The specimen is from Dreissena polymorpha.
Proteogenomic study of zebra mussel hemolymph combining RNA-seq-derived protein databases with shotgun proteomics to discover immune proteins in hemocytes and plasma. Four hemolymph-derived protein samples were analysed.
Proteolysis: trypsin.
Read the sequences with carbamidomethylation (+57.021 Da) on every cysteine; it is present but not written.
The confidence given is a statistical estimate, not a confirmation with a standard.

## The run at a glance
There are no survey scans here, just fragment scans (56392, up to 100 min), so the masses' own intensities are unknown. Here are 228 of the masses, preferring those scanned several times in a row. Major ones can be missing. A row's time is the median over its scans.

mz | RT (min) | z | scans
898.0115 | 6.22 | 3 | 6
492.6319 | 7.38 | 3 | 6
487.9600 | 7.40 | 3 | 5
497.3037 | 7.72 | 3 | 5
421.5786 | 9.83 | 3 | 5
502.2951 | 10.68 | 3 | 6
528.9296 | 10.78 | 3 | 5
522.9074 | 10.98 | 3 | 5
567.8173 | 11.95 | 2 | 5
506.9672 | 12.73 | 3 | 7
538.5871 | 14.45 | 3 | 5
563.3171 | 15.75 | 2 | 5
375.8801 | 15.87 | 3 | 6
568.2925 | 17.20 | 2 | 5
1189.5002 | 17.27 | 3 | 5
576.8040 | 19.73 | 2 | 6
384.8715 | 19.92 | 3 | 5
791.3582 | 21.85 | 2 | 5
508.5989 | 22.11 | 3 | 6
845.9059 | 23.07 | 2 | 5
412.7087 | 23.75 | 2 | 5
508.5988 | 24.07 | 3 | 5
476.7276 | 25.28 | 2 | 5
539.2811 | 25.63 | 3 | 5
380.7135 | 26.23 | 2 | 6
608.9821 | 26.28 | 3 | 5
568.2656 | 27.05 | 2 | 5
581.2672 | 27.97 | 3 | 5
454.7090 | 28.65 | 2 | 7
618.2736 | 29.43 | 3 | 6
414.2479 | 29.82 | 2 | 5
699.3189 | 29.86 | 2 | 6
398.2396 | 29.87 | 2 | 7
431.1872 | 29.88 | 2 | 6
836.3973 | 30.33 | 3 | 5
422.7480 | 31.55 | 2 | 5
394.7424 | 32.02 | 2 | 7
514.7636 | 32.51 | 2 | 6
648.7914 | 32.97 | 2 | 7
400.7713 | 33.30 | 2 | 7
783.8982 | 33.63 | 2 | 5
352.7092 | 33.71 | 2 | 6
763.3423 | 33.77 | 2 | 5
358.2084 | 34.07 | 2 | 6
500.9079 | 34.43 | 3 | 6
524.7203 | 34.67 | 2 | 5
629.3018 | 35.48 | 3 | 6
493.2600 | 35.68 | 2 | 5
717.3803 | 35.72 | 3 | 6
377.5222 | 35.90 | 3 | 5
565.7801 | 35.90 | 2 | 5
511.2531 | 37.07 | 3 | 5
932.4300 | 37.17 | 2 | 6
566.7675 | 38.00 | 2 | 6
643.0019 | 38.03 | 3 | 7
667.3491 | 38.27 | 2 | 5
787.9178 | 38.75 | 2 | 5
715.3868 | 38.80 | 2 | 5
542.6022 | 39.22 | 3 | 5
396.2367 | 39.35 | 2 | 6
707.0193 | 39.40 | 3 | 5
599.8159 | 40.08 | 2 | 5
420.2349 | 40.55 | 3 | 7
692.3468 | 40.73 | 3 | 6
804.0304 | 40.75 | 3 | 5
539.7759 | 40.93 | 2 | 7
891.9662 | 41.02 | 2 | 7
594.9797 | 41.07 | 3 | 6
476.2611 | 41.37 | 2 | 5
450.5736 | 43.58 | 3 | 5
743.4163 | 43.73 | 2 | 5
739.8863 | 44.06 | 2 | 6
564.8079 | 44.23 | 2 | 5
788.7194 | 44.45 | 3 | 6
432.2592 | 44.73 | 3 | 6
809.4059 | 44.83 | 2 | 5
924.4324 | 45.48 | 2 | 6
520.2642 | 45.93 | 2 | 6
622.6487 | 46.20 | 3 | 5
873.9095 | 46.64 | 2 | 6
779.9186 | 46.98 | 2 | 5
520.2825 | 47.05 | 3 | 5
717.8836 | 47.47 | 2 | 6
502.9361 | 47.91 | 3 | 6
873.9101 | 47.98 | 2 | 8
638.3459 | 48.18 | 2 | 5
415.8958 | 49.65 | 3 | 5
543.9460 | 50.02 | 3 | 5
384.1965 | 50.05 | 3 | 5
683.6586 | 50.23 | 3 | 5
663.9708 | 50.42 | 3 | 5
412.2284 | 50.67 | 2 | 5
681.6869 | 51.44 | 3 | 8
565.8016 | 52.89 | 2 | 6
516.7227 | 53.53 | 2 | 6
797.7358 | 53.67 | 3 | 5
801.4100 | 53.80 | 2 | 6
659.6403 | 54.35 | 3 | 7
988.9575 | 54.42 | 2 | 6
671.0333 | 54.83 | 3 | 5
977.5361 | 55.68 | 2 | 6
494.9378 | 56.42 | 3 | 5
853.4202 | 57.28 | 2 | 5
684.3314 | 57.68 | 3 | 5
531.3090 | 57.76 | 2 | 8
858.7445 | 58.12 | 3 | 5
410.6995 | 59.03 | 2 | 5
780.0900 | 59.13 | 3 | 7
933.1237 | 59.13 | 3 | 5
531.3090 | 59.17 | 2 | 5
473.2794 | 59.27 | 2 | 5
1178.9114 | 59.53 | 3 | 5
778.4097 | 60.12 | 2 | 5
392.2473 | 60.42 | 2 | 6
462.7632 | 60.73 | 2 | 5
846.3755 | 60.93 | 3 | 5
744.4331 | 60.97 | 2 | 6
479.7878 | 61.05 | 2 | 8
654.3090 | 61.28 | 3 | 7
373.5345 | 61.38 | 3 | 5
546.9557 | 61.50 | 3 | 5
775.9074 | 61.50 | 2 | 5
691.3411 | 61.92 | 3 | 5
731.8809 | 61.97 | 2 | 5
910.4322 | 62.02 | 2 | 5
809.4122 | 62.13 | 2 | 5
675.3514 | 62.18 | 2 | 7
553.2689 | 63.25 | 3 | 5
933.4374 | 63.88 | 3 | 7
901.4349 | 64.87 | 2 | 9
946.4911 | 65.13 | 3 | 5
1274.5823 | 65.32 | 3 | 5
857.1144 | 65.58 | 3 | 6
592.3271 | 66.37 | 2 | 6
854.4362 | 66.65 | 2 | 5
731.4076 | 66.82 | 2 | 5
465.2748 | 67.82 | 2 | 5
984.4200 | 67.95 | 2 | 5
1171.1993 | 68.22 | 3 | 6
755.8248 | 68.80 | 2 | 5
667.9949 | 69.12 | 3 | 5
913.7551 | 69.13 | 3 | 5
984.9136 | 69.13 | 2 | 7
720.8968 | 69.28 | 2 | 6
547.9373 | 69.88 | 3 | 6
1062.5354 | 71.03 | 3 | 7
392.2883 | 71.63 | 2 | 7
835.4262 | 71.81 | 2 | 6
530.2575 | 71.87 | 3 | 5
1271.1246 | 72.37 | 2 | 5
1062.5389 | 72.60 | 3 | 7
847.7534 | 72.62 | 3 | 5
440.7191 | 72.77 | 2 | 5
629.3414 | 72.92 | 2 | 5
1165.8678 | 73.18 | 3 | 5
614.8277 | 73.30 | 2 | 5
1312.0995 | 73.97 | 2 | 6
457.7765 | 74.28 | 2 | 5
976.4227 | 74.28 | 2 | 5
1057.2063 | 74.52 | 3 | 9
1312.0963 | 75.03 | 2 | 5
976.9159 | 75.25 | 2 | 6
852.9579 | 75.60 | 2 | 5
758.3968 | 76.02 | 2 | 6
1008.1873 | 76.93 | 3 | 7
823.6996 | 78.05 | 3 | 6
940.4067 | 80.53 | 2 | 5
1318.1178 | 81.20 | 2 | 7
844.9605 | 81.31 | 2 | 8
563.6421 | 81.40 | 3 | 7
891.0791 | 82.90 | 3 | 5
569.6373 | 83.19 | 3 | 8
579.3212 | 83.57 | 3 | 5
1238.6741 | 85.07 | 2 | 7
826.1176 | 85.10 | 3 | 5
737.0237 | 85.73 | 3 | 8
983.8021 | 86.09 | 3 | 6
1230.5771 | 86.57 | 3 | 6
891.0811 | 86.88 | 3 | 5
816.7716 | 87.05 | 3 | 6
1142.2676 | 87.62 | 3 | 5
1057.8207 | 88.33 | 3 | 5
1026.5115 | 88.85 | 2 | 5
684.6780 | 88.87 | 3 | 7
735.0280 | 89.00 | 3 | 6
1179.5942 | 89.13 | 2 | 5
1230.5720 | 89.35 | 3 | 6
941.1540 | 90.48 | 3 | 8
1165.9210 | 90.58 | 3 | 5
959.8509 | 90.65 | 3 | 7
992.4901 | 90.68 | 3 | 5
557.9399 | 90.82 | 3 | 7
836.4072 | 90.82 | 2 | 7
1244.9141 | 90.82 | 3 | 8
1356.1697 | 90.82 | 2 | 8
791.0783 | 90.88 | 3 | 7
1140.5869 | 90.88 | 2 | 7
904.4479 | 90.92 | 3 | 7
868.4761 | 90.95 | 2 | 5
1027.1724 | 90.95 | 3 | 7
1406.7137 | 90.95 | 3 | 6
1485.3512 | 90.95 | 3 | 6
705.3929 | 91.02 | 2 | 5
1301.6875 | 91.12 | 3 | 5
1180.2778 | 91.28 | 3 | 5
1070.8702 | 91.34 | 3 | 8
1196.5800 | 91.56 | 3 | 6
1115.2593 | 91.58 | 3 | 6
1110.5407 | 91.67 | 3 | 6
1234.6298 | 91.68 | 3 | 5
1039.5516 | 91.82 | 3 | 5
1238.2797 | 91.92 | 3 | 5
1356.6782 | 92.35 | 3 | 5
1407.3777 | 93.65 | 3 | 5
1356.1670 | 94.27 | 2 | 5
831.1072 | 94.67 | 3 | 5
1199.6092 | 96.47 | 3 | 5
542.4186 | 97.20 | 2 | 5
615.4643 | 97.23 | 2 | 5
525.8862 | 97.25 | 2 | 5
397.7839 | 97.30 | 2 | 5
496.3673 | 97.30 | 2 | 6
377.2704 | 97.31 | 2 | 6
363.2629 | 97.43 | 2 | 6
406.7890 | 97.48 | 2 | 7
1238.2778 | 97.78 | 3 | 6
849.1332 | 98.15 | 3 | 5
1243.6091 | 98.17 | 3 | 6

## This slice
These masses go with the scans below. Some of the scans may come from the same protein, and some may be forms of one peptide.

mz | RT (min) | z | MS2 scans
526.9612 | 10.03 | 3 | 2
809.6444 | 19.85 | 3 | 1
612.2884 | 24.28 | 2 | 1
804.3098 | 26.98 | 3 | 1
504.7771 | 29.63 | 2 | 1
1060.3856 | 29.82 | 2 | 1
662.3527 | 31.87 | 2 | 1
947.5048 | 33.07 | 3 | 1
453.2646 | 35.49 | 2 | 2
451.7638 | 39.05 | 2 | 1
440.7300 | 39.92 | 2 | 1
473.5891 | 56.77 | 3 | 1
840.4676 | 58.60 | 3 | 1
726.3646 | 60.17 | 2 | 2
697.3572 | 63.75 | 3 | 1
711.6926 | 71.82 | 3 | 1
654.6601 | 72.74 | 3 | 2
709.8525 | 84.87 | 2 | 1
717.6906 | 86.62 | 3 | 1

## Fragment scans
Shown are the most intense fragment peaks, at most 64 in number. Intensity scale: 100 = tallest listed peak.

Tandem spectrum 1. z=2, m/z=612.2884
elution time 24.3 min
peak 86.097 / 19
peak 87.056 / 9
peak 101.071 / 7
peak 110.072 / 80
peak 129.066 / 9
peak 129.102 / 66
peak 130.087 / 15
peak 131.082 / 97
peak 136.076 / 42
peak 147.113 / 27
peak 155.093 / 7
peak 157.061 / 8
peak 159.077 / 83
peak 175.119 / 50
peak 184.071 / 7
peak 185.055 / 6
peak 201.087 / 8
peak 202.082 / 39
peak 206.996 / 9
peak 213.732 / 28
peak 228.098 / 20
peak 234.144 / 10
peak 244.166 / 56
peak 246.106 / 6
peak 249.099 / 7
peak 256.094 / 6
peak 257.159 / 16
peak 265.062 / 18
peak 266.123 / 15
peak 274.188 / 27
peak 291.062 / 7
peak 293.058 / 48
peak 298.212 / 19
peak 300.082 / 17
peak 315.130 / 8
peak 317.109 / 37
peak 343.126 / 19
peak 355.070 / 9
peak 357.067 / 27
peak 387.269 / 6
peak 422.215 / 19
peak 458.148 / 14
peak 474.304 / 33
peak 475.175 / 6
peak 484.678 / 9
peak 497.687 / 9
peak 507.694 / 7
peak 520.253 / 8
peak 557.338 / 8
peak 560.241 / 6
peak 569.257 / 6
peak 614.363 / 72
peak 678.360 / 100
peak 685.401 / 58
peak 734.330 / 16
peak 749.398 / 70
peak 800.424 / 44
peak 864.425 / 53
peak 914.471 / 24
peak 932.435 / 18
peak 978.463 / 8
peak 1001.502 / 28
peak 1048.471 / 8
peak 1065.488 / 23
ID: SASNDAGM[Oxidation]SIVR (99%)
Identified fragments: {"imm(L/I)": 86.097, "imm(N)": 87.056, "int AG-CO": 101.071, "int AG": 129.066, "a2+": 131.082, "b2+": 159.077, "y1+": 175.119, "int SN-H2O": 184.071, "int SN": 202.082, "b3-H2O+": 228.098, "b3+": 246.106, "y2-NH3+": 257.159, "y2+": 274.188, "int SND": 317.109, "b4-NH3+": 343.126, "y3+": 387.269, "b5-NH3+": 458.148, "y4+": 474.304, "b5+": 475.175, "y5-CH4SO+": 557.338, "y6-CH4SO+": 614.363, "y6+": 678.360, "y7-CH4SO+": 685.401, "y7+": 749.398, "y8-CH4SO+": 800.424, "y8+": 864.425, "y9-CH4SO+": 914.471, "y9+": 978.463, "y10-CH4SO+": 1001.502, "y10-NH3+": 1048.471, "y10+": 1065.488}

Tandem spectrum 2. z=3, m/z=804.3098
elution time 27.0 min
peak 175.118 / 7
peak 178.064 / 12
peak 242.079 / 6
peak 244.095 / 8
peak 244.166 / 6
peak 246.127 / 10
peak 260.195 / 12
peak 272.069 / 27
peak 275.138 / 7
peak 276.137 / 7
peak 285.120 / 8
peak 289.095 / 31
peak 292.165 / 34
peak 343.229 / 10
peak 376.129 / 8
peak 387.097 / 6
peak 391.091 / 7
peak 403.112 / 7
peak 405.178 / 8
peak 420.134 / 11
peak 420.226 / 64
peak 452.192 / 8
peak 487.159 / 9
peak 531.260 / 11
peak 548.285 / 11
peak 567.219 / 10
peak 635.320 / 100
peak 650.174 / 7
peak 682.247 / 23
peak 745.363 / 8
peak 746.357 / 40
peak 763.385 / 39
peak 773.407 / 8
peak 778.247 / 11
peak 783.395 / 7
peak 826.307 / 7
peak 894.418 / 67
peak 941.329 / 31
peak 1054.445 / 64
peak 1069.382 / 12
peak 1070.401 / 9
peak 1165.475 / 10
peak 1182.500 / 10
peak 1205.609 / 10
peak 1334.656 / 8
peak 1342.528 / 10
ID: YKCDDGSDQCQCMQSQCIK (99%)
Identified fragments: {"y2+": 260.195, "b2-NH3+": 275.138, "int QC": 289.095, "b2+": 292.165, "int SQC": 376.129, "int CDD": 391.091, "int QCM": 420.134, "y3+": 420.226, "b3+": 452.192, "y4-NH3+": 531.260, "y4+": 548.285, "b4+": 567.219, "y5+": 635.320, "b5+": 682.247, "y6-H2O+": 745.363, "y6-NH3+": 746.357, "y6+": 763.385, "b7+": 826.307, "y7+": 894.418, "b8+": 941.329, "y8+": 1054.445, "b9+": 1069.382, "y9-NH3+": 1165.475, "y9+": 1182.500, "y10+": 1342.528}

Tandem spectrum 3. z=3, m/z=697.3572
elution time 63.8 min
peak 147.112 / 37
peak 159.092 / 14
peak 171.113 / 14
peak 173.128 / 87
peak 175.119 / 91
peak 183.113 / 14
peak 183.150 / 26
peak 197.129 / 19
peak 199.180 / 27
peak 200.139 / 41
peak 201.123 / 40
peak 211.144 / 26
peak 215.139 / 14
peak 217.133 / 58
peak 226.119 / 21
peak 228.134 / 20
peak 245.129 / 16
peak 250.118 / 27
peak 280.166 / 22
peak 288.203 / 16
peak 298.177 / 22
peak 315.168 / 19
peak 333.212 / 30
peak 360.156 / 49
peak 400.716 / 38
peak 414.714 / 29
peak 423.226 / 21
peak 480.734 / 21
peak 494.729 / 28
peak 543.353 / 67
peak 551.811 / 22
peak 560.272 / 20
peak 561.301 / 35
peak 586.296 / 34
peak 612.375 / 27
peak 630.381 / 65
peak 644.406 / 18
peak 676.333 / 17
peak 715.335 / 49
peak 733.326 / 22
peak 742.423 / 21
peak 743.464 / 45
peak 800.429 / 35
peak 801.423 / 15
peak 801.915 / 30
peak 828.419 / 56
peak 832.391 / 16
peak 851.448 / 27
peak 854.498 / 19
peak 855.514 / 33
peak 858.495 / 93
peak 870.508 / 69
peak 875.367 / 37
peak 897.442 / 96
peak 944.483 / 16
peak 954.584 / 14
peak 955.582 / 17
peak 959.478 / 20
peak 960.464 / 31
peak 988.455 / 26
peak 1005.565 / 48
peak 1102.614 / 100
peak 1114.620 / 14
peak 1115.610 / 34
ID: KARDDELCPFDISPISVK (99%)
Identified fragments: {"y1+": 147.112, "b2-NH3+": 183.113, "b2+": 200.139, "y4-NH3++": 215.139, "int ISP-H2O": 280.166, "int ISP": 298.177, "y3+": 333.212, "int PFD": 360.156, "b7++": 414.714, "b8++": 494.729, "y5+": 543.353, "y10++": 551.811, "int PFDIS": 560.272, "b5+": 586.296, "y6-H2O+": 612.375, "y6+": 630.381, "b6+": 715.335, "y7+": 743.464, "a7+": 800.429, "b7+": 828.419, "y8+": 858.495, "b8+": 988.455, "y9+": 1005.565, "y10+": 1102.614}

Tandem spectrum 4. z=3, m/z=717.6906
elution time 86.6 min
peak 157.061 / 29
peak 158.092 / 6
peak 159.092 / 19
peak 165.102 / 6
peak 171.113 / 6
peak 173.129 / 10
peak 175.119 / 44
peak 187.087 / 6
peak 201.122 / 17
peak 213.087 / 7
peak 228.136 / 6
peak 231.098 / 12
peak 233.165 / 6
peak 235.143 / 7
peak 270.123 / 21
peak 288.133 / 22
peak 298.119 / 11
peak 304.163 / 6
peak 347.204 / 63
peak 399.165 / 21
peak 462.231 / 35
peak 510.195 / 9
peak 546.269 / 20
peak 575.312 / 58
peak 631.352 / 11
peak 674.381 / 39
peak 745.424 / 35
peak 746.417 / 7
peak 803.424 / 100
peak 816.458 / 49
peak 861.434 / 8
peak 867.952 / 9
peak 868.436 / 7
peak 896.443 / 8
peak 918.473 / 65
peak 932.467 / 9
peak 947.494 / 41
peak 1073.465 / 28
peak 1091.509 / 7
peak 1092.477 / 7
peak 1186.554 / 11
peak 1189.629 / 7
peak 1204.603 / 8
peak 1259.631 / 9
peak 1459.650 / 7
ID: EWTEPYREIMAAVLDATR (99%)
Identified fragments: {"y1-NH3+": 158.092, "imm(W)": 159.092, "y3-H2O++": 165.102, "int AV": 171.113, "y1+": 175.119, "int TE-H2O": 213.087, "int TE": 231.098, "a2+": 288.133, "b2-H2O+": 298.119, "y3+": 347.204, "b3-H2O+": 399.165, "y4+": 462.231, "int EPYR": 546.269, "y5+": 575.312, "y6+": 674.381, "y7+": 745.424, "y14++": 803.424, "y8+": 816.458, "y15++": 867.952, "y16++": 918.473, "y9+": 947.494, "b8-H2O+": 1073.465, "b9-H2O+": 1186.554, "y11+": 1189.629, "b12-H2O+": 1459.650}

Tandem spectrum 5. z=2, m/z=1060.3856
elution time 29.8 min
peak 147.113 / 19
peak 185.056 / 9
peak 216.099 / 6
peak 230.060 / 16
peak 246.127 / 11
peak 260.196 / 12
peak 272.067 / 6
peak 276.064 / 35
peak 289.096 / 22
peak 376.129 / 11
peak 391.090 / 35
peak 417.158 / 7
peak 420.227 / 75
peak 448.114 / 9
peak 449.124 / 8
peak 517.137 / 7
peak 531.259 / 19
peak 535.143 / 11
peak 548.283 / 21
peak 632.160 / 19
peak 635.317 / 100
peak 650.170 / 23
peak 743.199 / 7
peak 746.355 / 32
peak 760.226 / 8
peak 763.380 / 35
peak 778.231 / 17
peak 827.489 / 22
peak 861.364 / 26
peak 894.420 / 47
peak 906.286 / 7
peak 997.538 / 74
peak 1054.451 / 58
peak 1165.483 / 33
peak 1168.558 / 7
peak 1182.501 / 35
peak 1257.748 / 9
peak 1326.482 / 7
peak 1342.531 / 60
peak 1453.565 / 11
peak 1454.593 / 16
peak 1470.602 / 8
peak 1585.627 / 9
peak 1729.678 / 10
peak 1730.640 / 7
Against scan 2, this peptide measures about 291.15 Da lighter. Shared peaks include that scan's y3+, y4+, y5+, y6+, y7+, y8+, y9+ and y10+. Shifted by that mass: scan 2's b4+ to 276.064 (b2+ here), b5+ to 391.090 (b3+ here), b7+ to 535.143 (b5+ here), b8+ to 650.170 (b6+ here), b9+ to 778.231 (b7+ here).
ID: CDDGSDQCQCMQSQCIK (99%)
Identified fragments: {"y1+": 147.113, "int QS": 216.099, "y2+": 260.196, "b2+": 276.064, "int QC": 289.096, "int SQC": 376.129, "b3+": 391.090, "int QCQ": 417.158, "y3+": 420.227, "b4+": 448.114, "int CQC": 449.124, "b5-H2O+": 517.137, "y4-NH3+": 531.259, "b5+": 535.143, "y4+": 548.283, "b6-H2O+": 632.160, "y5+": 635.317, "b6+": 650.170, "y6-NH3+": 746.355, "b7-H2O+": 760.226, "y6+": 763.380, "b7+": 778.231, "y7+": 894.420, "y8+": 1054.451, "y9-NH3+": 1165.483, "y9+": 1182.501, "y10+": 1342.531, "y11-NH3+": 1453.565, "y11+": 1470.602, "y12+": 1585.627, "y14+": 1729.678}

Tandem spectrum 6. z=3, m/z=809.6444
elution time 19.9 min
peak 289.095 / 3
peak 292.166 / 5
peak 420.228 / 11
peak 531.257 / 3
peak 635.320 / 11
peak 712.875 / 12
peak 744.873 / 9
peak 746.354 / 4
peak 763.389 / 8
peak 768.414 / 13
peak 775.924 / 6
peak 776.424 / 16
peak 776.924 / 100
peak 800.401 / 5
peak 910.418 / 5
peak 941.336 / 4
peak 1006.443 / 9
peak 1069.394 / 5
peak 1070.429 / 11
Relative to scan 2, this peptide measures about 16.00 Da heavier. Shared peaks include that scan's b2+, b8+, b9+, y3+, y5+ and y6+. Shifted by that mass: scan 2's y7+ to 910.418.
ID: YKCDDGSDQCQCM[Oxidation]QSQCIK (90%)
Identified fragments: {"b2+": 292.166, "y3+": 420.228, "y4-NH3+": 531.257, "y5+": 635.320, "y6-NH3+": 746.354, "y6+": 763.389, "y7+": 910.418, "b8+": 941.336, "y8-CH4SO+": 1006.443, "b9+": 1069.394}

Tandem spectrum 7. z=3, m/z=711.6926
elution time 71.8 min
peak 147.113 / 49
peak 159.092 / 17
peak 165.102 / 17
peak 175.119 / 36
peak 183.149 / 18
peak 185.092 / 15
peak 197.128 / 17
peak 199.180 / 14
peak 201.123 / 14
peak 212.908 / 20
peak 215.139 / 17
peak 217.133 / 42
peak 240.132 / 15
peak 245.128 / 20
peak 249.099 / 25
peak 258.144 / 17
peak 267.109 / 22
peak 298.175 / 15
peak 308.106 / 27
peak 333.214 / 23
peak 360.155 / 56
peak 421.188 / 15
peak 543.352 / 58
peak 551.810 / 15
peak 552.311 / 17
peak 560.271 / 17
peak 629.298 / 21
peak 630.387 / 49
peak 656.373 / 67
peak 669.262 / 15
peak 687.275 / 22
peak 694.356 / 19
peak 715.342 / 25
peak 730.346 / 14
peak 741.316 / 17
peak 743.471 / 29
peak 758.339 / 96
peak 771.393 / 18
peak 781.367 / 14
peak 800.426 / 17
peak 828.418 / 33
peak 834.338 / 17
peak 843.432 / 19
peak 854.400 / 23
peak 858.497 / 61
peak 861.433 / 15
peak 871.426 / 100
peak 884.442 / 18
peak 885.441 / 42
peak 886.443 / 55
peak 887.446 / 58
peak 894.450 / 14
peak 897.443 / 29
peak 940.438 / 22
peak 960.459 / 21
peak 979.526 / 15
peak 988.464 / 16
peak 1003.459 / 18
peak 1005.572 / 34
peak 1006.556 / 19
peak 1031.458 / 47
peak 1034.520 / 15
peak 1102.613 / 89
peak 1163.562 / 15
Relative to scan 3, this peptide measures about 43.01 Da heavier. Recurring here: that scan's y3+, y5+, y6+, y7+, y8+, y9+, y10+ and y10++. Shifted by that mass: scan 3's b5+ to 629.298, b6+ to 758.339, b7+ to 871.426, b8+ to 1031.458.
ID: K[Carbamyl]ARDDELCPFDISPISVK (85%)
Identified fragments: {"y1+": 147.113, "y4-NH3++": 215.139, "int ISP": 298.175, "y3+": 333.214, "int PFD": 360.155, "y5+": 543.352, "y10++": 551.810, "y10++ isotope": 552.311, "int PFDIS": 560.271, "b5+": 629.298, "y6+": 630.387, "a6+": 730.346, "b6-NH3+": 741.316, "y7+": 743.471, "b6+": 758.339, "a7+": 843.432, "b7-NH3+": 854.400, "y8+": 858.497, "b7+": 871.426, "a8+": 1003.459, "y9+": 1005.572, "b8+": 1031.458, "y10+": 1102.613}

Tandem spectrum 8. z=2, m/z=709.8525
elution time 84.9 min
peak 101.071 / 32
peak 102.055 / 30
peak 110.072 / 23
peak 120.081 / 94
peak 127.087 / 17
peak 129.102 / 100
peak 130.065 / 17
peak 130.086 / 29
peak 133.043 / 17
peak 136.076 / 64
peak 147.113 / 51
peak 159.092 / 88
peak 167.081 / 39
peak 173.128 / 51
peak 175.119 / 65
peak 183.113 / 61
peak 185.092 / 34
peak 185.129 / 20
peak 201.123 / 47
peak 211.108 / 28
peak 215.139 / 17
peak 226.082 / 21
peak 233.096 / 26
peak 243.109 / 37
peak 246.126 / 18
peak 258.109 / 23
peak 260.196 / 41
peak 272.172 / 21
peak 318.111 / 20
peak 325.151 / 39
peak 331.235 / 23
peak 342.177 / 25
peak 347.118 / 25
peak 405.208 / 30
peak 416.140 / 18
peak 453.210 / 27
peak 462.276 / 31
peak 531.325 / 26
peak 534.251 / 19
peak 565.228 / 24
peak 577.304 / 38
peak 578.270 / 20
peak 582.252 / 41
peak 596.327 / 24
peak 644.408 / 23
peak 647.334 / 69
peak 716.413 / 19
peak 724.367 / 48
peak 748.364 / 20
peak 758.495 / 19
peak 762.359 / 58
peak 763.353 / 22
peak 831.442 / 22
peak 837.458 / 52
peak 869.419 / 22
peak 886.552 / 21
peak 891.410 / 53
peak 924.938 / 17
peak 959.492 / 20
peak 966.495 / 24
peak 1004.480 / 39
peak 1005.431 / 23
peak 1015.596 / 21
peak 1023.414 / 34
ID: [Gln->pyro-Glu]-QVNQELFDMALK (99%)
Identified fragments: {"imm(Q)": 101.071, "imm(E)": 102.055, "imm(F)": 120.081, "y1-H2O+": 129.102, "y1-NH3+": 130.086, "y1+": 147.113, "a2+": 183.113, "b2+": 211.108, "y2+": 260.196, "int DMA": 318.111, "b3+": 325.151, "y3+": 331.235, "int VNQ": 342.177, "b4+": 453.210, "y4+": 462.276, "b5-NH3+": 565.228, "y5+": 577.304, "b5+": 582.252, "y6+": 724.367, "y7+": 837.458, "y8+": 966.495}

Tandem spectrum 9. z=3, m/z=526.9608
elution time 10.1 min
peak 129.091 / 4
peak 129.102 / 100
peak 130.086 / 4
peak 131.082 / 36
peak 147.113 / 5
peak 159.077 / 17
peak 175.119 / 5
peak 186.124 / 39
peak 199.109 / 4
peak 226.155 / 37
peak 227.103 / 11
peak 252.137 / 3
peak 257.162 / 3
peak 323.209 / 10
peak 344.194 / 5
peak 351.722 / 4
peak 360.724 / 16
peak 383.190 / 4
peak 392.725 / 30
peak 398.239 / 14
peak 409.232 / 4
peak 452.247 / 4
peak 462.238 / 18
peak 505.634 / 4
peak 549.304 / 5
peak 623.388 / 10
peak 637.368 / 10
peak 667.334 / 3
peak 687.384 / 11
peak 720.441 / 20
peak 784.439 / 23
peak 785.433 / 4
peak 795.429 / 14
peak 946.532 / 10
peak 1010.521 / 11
ID: SAGKPKPEPPKPAM[Oxidation]K (99%)
Identified fragments: {"y1-H2O+": 129.102, "y1-NH3+": 130.086, "a2+": 131.082, "y1+": 147.113, "b2+": 159.077, "int AGK": 257.162, "int PKP": 323.209, "b4+": 344.194, "y7-CH4SO++": 360.724, "y7++": 392.725, "y4-CH4SO+": 398.239, "y4+": 462.238, "int PKPEP": 549.304, "y6-CH4SO+": 623.388, "y6+": 687.384, "y7-CH4SO+": 720.441, "y7+": 784.439, "b8+": 795.429, "y9-CH4SO+": 946.532, "y9+": 1010.521}

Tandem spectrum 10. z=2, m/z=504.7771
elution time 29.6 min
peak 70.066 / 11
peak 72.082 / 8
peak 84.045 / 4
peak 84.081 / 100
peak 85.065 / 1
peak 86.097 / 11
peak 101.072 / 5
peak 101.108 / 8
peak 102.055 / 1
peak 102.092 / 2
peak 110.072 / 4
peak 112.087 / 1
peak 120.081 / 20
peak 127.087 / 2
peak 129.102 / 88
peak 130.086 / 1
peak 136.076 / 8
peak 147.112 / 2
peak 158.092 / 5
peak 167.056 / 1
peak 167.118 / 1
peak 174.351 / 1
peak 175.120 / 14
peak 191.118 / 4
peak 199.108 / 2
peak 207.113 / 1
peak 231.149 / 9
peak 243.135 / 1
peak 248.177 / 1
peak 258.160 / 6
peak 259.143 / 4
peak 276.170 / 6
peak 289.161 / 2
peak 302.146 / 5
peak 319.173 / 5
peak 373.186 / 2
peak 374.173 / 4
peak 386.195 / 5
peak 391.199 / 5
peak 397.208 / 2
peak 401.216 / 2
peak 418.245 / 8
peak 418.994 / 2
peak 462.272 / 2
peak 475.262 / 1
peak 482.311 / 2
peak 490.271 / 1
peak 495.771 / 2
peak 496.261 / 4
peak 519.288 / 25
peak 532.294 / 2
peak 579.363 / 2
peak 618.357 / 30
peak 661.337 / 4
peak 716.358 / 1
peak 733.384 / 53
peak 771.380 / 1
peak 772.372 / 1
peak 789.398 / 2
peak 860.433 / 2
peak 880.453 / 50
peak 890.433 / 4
ID: KFDVTVSGR (99%)
Identified fragments: {"imm(V)": 72.082, "imm(K-NH3)": 84.081, "a1+": 101.108, "imm(R-NH3)": 112.087, "imm(F)": 120.081, "y1-NH3+": 158.092, "y1+": 175.120, "a2+": 248.177, "b2-H2O+": 258.160, "b2-NH3+": 259.143, "b2+": 276.170, "y3-NH3+": 302.146, "y3+": 319.173, "b3-H2O+": 373.186, "b3-NH3+": 374.173, "b3+": 391.199, "y4-NH3+": 401.216, "y4+": 418.245, "a4+": 462.272, "b4+": 490.271, "parent-H2O++": 495.771, "parent-NH3++": 496.261, "y5+": 519.288, "y6+": 618.357, "y7-NH3+": 716.358, "y7+": 733.384, "y8+": 880.453}

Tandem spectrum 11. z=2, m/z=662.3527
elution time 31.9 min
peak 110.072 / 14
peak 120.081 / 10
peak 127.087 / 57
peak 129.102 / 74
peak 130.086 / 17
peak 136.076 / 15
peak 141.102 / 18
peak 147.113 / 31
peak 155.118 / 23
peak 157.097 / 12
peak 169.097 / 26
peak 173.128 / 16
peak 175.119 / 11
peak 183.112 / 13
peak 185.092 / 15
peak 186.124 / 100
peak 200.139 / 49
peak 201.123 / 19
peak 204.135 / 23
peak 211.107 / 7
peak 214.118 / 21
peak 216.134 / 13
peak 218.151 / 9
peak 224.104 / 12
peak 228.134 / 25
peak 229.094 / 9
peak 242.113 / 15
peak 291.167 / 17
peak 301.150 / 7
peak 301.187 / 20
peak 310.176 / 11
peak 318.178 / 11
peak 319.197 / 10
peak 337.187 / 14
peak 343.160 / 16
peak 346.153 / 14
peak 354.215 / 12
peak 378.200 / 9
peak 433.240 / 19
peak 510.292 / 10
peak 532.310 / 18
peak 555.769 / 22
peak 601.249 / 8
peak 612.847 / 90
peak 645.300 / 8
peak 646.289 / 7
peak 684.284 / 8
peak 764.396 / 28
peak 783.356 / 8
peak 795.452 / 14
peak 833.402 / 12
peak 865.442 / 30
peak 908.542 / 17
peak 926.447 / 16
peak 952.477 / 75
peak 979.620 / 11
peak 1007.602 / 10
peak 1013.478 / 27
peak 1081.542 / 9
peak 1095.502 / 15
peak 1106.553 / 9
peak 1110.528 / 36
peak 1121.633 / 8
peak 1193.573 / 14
ID: ISK[Carbamyl]STTMVNTAK (80%) / [Carbamyl]-ISKSTTMVNTAK (5%)
Identified fragments under the best match: {"y1-H2O+": 129.102, "y1-NH3+": 130.086, "y1+": 147.113, "a2+": 173.128, "b2-H2O+": 183.112, "y2-H2O+": 200.139, "b2+": 201.123, "y2+": 218.151, "y3-H2O+": 301.187, "y3+": 319.197, "b3-H2O+": 354.215, "y4+": 433.240, "y5+": 532.310, "y7+": 764.396, "y8+": 865.442, "y9+": 952.477, "b10+": 1106.553, "y11-NH3+": 1193.573}

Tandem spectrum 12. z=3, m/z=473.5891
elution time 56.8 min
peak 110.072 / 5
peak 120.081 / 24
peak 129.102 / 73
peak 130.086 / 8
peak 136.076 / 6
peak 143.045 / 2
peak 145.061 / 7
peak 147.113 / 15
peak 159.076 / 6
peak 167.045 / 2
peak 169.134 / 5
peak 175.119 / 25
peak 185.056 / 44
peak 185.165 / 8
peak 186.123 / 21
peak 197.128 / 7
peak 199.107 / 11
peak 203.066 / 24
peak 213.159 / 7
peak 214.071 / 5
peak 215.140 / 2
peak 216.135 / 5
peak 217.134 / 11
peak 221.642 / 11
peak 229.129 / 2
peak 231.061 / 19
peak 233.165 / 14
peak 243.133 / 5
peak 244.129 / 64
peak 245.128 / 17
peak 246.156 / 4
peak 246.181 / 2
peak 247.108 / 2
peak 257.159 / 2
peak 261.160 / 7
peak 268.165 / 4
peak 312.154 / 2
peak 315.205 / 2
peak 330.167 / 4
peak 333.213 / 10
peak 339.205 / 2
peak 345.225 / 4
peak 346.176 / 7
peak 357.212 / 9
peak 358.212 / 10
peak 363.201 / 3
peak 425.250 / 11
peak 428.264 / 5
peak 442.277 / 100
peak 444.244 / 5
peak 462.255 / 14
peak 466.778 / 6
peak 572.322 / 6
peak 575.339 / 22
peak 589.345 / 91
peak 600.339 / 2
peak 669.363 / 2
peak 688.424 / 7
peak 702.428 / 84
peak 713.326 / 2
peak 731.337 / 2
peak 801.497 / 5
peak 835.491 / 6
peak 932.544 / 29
ID: DDAGKPFILESVK (99%)
Identified fragments: {"imm(F)": 120.081, "y1-H2O+": 129.102, "y1-NH3+": 130.086, "y1+": 147.113, "a2+": 203.066, "b2+": 231.061, "y2+": 246.181, "int AGK": 257.159, "int LES-H2O": 312.154, "y3-H2O+": 315.205, "int LES": 330.167, "y3+": 333.213, "int PFI": 358.212, "y4-H2O+": 444.244, "y4+": 462.255, "y8++": 466.778, "y5+": 575.339, "int PFILE": 600.339, "y6+": 688.424, "b7-H2O+": 713.326, "b7+": 731.337, "y7+": 835.491, "y8+": 932.544}

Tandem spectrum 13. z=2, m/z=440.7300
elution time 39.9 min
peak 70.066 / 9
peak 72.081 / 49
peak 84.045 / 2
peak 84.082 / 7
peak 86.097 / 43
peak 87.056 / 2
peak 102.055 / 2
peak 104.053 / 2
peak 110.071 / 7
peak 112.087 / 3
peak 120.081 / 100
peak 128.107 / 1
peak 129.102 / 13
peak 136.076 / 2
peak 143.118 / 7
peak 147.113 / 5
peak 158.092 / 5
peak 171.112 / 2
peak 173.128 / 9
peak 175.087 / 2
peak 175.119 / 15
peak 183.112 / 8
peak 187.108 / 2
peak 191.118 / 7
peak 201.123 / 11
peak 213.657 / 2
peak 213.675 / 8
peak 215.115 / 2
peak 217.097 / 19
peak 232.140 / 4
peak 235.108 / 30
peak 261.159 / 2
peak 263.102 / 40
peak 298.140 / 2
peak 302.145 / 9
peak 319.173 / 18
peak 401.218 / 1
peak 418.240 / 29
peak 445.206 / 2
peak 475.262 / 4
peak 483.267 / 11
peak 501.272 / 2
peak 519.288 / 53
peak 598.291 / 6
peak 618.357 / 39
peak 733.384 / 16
Against scan 10, this peptide measures about 128.09 Da lighter. Shared peaks include that scan's y1+, y3+, y4+, y5+, y6+ and y7+. Moved by the same mass: scan 10's b3+ to 263.102 (b2+ here).
ID: FDVTVSGR (99%)
Identified fragments: {"imm(V)": 72.081, "imm(R-NH3)": 112.087, "imm(F)": 120.081, "y1-NH3+": 158.092, "int VT-CO": 173.128, "y1+": 175.119, "int VT-H2O": 183.112, "int VS": 187.108, "int VT": 201.123, "y2-NH3+": 215.115, "y2+": 232.140, "a2+": 235.108, "b2+": 263.102, "y3-NH3+": 302.145, "y3+": 319.173, "y4-NH3+": 401.218, "y4+": 418.240, "b4-H2O+": 445.206, "y5-H2O+": 501.272, "y5+": 519.288, "y6+": 618.357, "y7+": 733.384}

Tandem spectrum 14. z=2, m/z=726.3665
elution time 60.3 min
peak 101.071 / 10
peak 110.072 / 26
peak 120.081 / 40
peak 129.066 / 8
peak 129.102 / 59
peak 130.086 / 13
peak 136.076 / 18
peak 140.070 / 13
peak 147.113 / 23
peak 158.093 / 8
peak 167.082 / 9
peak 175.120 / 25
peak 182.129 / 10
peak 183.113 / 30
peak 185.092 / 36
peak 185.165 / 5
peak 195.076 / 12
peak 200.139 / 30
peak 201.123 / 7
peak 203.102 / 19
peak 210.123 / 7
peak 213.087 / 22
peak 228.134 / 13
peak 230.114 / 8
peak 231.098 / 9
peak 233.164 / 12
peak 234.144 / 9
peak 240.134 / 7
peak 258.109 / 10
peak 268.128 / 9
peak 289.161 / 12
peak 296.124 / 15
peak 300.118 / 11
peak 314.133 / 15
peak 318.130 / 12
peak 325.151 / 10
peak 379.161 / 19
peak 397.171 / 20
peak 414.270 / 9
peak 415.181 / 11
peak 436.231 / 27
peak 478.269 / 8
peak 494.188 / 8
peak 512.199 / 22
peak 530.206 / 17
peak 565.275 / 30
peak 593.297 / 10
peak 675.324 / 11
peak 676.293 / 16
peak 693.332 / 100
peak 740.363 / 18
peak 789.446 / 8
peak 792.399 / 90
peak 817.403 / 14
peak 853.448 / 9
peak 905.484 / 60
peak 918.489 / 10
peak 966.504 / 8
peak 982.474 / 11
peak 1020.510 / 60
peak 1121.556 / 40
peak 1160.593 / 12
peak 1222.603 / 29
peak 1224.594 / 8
ID: QVNQELFDM[Oxidation]ALK (99%)
Identified fragments: {"a1+": 101.071, "imm(F)": 120.081, "y1-H2O+": 129.102, "y1-NH3+": 130.086, "y1+": 147.113, "a2+": 200.139, "b2-H2O+": 210.123, "b2+": 228.134, "b3-NH3+": 325.151, "y4-CH4SO+": 414.270, "y4+": 478.269, "y5+": 593.297, "y6+": 740.363, "y7-CH4SO+": 789.446, "y7+": 853.448, "y8-CH4SO+": 918.489, "y10-CH4SO+": 1160.593, "y10+": 1224.594}

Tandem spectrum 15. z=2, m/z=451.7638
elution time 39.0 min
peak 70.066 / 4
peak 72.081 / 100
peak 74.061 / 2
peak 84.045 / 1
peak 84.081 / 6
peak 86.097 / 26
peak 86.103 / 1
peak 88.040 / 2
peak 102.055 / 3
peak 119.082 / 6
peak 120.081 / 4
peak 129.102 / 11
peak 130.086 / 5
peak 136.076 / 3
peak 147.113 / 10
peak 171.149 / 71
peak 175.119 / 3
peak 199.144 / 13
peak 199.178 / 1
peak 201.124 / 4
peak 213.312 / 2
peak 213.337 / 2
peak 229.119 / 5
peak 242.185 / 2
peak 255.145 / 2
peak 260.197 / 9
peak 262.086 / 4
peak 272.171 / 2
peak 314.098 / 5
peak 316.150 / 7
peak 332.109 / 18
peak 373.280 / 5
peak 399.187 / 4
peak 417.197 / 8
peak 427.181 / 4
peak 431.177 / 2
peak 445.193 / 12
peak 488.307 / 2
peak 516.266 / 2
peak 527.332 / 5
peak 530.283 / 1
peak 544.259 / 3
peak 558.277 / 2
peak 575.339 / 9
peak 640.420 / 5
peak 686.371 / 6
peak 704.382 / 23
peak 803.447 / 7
ID: VVESDLIK (99%)
Identified fragments: {"imm(V)": 72.081, "imm(E-H2O)": 84.045, "imm(K-NH3)": 84.081, "imm(L/I)": 86.097, "imm(D)": 88.040, "imm(E)": 102.055, "y1-H2O+": 129.102, "y1-NH3+": 130.086, "y1+": 147.113, "a2+": 171.149, "b2+": 199.144, "int VE-CO": 201.124, "int VE": 229.119, "y2-H2O+": 242.185, "y2+": 260.197, "int ESD-H2O": 314.098, "int VES": 316.150, "int ESD": 332.109, "y3+": 373.280, "int VESD": 431.177, "int ESDL": 445.193, "y4+": 488.307, "y5+": 575.339, "y6-H2O+": 686.371, "y6+": 704.382, "y7+": 803.447}

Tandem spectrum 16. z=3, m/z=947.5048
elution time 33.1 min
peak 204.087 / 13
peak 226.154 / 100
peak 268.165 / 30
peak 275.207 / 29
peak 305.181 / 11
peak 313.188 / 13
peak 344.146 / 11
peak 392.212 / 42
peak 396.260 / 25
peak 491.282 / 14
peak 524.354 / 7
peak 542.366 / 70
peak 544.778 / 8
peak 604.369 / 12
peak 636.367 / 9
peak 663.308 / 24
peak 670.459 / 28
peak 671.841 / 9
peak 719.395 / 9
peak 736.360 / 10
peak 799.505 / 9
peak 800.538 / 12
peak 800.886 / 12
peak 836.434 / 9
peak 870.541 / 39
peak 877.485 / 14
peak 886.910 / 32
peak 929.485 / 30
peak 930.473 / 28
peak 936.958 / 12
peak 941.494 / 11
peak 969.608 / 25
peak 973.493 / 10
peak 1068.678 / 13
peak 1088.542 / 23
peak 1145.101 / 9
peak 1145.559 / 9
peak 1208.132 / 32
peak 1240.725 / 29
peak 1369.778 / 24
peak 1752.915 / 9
ID: [Acetyl]-ASPKPEIAHDGPTQEGDVVAEKPAVKK (90%)
Identified fragments: {"int PK": 226.154, "int PAV": 268.165, "y2+": 275.207, "int SPK": 313.188, "int KPAV": 396.260, "y5+": 542.366, "b10++": 544.778, "int PEIAHD": 663.308, "y6+": 670.459, "b14++": 736.360, "y7+": 799.505, "b15++": 800.886, "y8+": 870.541, "b17++": 886.910, "parent-H2O+++": 941.494, "y9+": 969.608, "y10+": 1068.678, "b10+": 1088.542, "b11+": 1145.559, "y23++": 1208.132, "y12+": 1240.725, "y13+": 1369.778}

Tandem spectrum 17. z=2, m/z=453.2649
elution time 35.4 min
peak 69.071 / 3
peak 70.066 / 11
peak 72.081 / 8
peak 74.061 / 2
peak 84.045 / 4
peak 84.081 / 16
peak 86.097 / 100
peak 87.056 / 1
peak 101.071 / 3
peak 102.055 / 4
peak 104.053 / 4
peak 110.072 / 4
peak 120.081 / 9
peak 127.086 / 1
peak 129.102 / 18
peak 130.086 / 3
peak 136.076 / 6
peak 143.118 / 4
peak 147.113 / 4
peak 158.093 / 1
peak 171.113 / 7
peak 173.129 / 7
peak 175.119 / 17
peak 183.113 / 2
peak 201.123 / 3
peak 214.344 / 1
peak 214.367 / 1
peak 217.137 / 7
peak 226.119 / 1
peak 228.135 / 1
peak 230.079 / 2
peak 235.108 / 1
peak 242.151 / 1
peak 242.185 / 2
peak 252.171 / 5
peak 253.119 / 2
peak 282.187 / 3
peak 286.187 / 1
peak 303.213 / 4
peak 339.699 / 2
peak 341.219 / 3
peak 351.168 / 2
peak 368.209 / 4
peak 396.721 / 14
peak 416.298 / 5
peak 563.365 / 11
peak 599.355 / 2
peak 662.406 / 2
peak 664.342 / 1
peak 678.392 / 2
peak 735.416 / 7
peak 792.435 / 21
ID: IGGDFLKR (99%)
Identified fragments: {"imm(K-NH3)": 84.081, "imm(L/I)": 86.097, "imm(F)": 120.081, "a2+": 143.118, "y1-NH3+": 158.093, "b2+": 171.113, "y1+": 175.119, "b3+": 228.135, "int GGD": 230.079, "int LK": 242.185, "y4++": 282.187, "y2-NH3+": 286.187, "y2+": 303.213, "y5++": 339.699, "y6++": 368.209, "y7++": 396.721, "y3+": 416.298, "y4+": 563.365, "y5+": 678.392, "y6+": 735.416, "y7+": 792.435}

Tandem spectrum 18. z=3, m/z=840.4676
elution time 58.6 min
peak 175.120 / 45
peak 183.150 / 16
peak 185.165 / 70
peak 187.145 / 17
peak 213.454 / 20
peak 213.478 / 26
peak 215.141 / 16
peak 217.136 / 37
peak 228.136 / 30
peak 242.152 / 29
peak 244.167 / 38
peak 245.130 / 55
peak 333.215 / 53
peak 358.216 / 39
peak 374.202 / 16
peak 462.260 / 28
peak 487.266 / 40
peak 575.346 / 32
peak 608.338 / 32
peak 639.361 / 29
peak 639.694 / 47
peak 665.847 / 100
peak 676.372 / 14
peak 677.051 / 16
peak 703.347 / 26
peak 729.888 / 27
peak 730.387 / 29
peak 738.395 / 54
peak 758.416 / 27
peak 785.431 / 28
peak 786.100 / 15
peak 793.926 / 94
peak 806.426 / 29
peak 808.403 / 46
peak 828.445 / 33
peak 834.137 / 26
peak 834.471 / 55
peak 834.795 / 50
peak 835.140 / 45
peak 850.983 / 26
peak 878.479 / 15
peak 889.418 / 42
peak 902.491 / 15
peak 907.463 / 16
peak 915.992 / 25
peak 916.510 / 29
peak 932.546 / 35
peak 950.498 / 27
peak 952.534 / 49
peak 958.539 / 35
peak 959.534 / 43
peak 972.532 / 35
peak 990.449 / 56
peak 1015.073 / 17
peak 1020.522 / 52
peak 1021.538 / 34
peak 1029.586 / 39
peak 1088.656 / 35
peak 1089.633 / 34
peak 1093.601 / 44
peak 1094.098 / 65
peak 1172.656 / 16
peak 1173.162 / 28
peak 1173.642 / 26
ID: RINLGVGAYRDDAGKPFILESVK isolated at M+1 (90%)
Identified fragments: {"int VGA": 228.136, "y3+": 333.215, "int PFI": 358.216, "y4+": 462.260, "y5+": 575.346, "b11++": 608.338, "b12++": 665.847, "b14++": 729.888, "b14++ isotope": 730.387, "b15++": 793.926, "parent-H2O+++": 834.137, "parent-NH3+++": 834.471, "b17++": 915.992, "y8+": 932.546, "b18++": 972.532, "b20++": 1093.601, "b20++ isotope": 1094.098, "y22-H2O++": 1172.656, "y22-H2O++ isotope": 1173.162}

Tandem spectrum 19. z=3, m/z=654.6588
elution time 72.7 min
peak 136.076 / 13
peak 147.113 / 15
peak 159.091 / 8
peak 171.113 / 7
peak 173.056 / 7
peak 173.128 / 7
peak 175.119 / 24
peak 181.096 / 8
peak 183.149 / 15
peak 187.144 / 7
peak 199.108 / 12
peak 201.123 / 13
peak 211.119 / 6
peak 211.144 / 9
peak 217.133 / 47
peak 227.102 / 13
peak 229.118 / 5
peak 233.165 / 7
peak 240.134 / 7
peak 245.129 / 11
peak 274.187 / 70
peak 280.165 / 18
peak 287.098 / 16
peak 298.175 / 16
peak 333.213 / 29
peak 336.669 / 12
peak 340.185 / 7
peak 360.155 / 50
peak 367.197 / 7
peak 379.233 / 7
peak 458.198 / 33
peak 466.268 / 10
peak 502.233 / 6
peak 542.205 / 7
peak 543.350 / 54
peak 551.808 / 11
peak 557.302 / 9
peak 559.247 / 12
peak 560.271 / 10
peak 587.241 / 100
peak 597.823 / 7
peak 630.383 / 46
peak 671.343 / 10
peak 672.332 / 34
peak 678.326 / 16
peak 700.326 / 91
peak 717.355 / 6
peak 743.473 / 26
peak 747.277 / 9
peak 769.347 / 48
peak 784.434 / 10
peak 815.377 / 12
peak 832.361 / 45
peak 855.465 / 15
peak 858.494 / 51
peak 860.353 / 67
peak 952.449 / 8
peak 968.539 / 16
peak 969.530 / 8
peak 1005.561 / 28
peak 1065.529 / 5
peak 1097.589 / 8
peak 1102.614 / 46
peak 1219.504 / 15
Relative to scan 3, the neutral mass is about 128.10 Da lighter. The peaks in common include scan 3's y3+, y5+, y6+, y7+, y8+, y9+, y10+ and y10++. Moved by the same mass: scan 3's b5+ to 458.198 (b4+ here), b6+ to 587.241 (b5+ here), b7+ to 700.326 (b6+ here), b8+ to 860.353 (b7+ here).
ID: ARDDELCPFDISPISVK (99%)
Identified fragments: {"y1+": 147.113, "int IS-CO": 173.128, "int PI-CO": 183.149, "int IS": 201.123, "b2-NH3+": 211.119, "int PI": 211.144, "int PF-CO": 217.133, "int DI": 229.118, "int PF": 245.129, "int ISP-H2O": 280.165, "int ISP": 298.175, "y3+": 333.213, "int PFD": 360.155, "b4+": 458.198, "y5+": 543.350, "y10++": 551.808, "a5+": 559.247, "int PFDIS": 560.271, "b5+": 587.241, "y6+": 630.383, "a6+": 672.332, "b6+": 700.326, "y7+": 743.473, "b14++": 815.377, "a7+": 832.361, "y8+": 858.494, "b7+": 860.353, "y9+": 1005.561, "y10+": 1102.614, "b10+": 1219.504}

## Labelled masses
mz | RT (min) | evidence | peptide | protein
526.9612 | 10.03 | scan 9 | SAGKPKPEPPKPAM[Oxidation]K | Uncharacterized protein (A0A9D4HBB2)
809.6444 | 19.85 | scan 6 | YKCDDGSDQCQCM[Oxidation]QSQCIK | Alpha-macroglobulin receptor-binding domain-containing protein (A0A9D4DN83)
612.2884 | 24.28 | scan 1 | SASNDAGM[Oxidation]SIVR | Alpha-macroglobulin receptor-binding domain-containing protein (A0A9D4DN83)
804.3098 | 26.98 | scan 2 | YKCDDGSDQCQCMQSQCIK | Alpha-macroglobulin receptor-binding domain-containing protein (A0A9D4DN83)
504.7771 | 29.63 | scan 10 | KFDVTVSGR | Alpha-macroglobulin receptor-binding domain-containing protein (A0A9D4DN83)
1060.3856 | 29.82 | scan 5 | CDDGSDQCQCMQSQCIK | Alpha-macroglobulin receptor-binding domain-containing protein (A0A9D4DN83)
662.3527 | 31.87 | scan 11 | ISK[Carbamyl]STTMVNTAK (site uncertain) | Uncharacterized protein (A0A9D4HBB2)
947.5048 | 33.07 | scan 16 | [Acetyl]-ASPKPEIAHDGPTQEGDVVAEKPAVKK | Uncharacterized protein (A0A9D4HBB2)
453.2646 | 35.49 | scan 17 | IGGDFLKR | Aspartate aminotransferase (A0A9D4E5F0)
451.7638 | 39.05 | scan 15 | VVESDLIK | Alpha-macroglobulin receptor-binding domain-containing protein (A0A9D4DN83)
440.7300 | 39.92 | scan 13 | FDVTVSGR | Alpha-macroglobulin receptor-binding domain-containing protein (A0A9D4DN83)
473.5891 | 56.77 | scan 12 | DDAGKPFILESVK | Aspartate aminotransferase (A0A9D4E5F0)
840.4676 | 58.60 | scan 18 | RINLGVGAYRDDAGKPFILESVK isolated at M+1 | Aspartate aminotransferase (A0A9D4E5F0)
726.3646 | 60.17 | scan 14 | QVNQELFDM[Oxidation]ALK | Alpha-macroglobulin receptor-binding domain-containing protein (A0A9D4DN83)
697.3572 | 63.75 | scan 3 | KARDDELCPFDISPISVK | a variant or close relative of Alpha-macroglobulin receptor-binding domain-containing protein (A0A9D4DN83)
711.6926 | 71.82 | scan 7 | K[Carbamyl]ARDDELCPFDISPISVK | a variant or close relative of Alpha-macroglobulin receptor-binding domain-containing protein (A0A9D4DN83)
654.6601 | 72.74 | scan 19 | ARDDELCPFDISPISVK | a variant or close relative of Alpha-macroglobulin receptor-binding domain-containing protein (A0A9D4DN83)
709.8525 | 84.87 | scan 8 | [Gln->pyro-Glu]-QVNQELFDMALK | Alpha-macroglobulin receptor-binding domain-containing protein (A0A9D4DN83)
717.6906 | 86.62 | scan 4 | EWTEPYREIMAAVLDATR | CSN8/PSMD8/EIF3K domain-containing protein (A0A9D4DRG1)

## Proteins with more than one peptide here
- Scans 1, 2, 3, 5, 6, 7, 8, 10, 13, 14, 15 and 19: 9 peptides of Alpha-macroglobulin receptor-binding domain-containing protein (DPMN_187016, A0A9D4DN83) or of its close relatives.
- Scans 9, 11 and 16: 3 peptides of Uncharacterized protein (DPMN_130614, A0A9D4HBB2). These scans cover residues 2-28, 78-89 and 145-159 of its 208 residues.
- Scans 12, 17 and 18: 3 peptides of Aspartate aminotransferase (DPMN_173417, A0A9D4E5F0). These scans cover residues 59-81 and 140-147 of its 437 residues.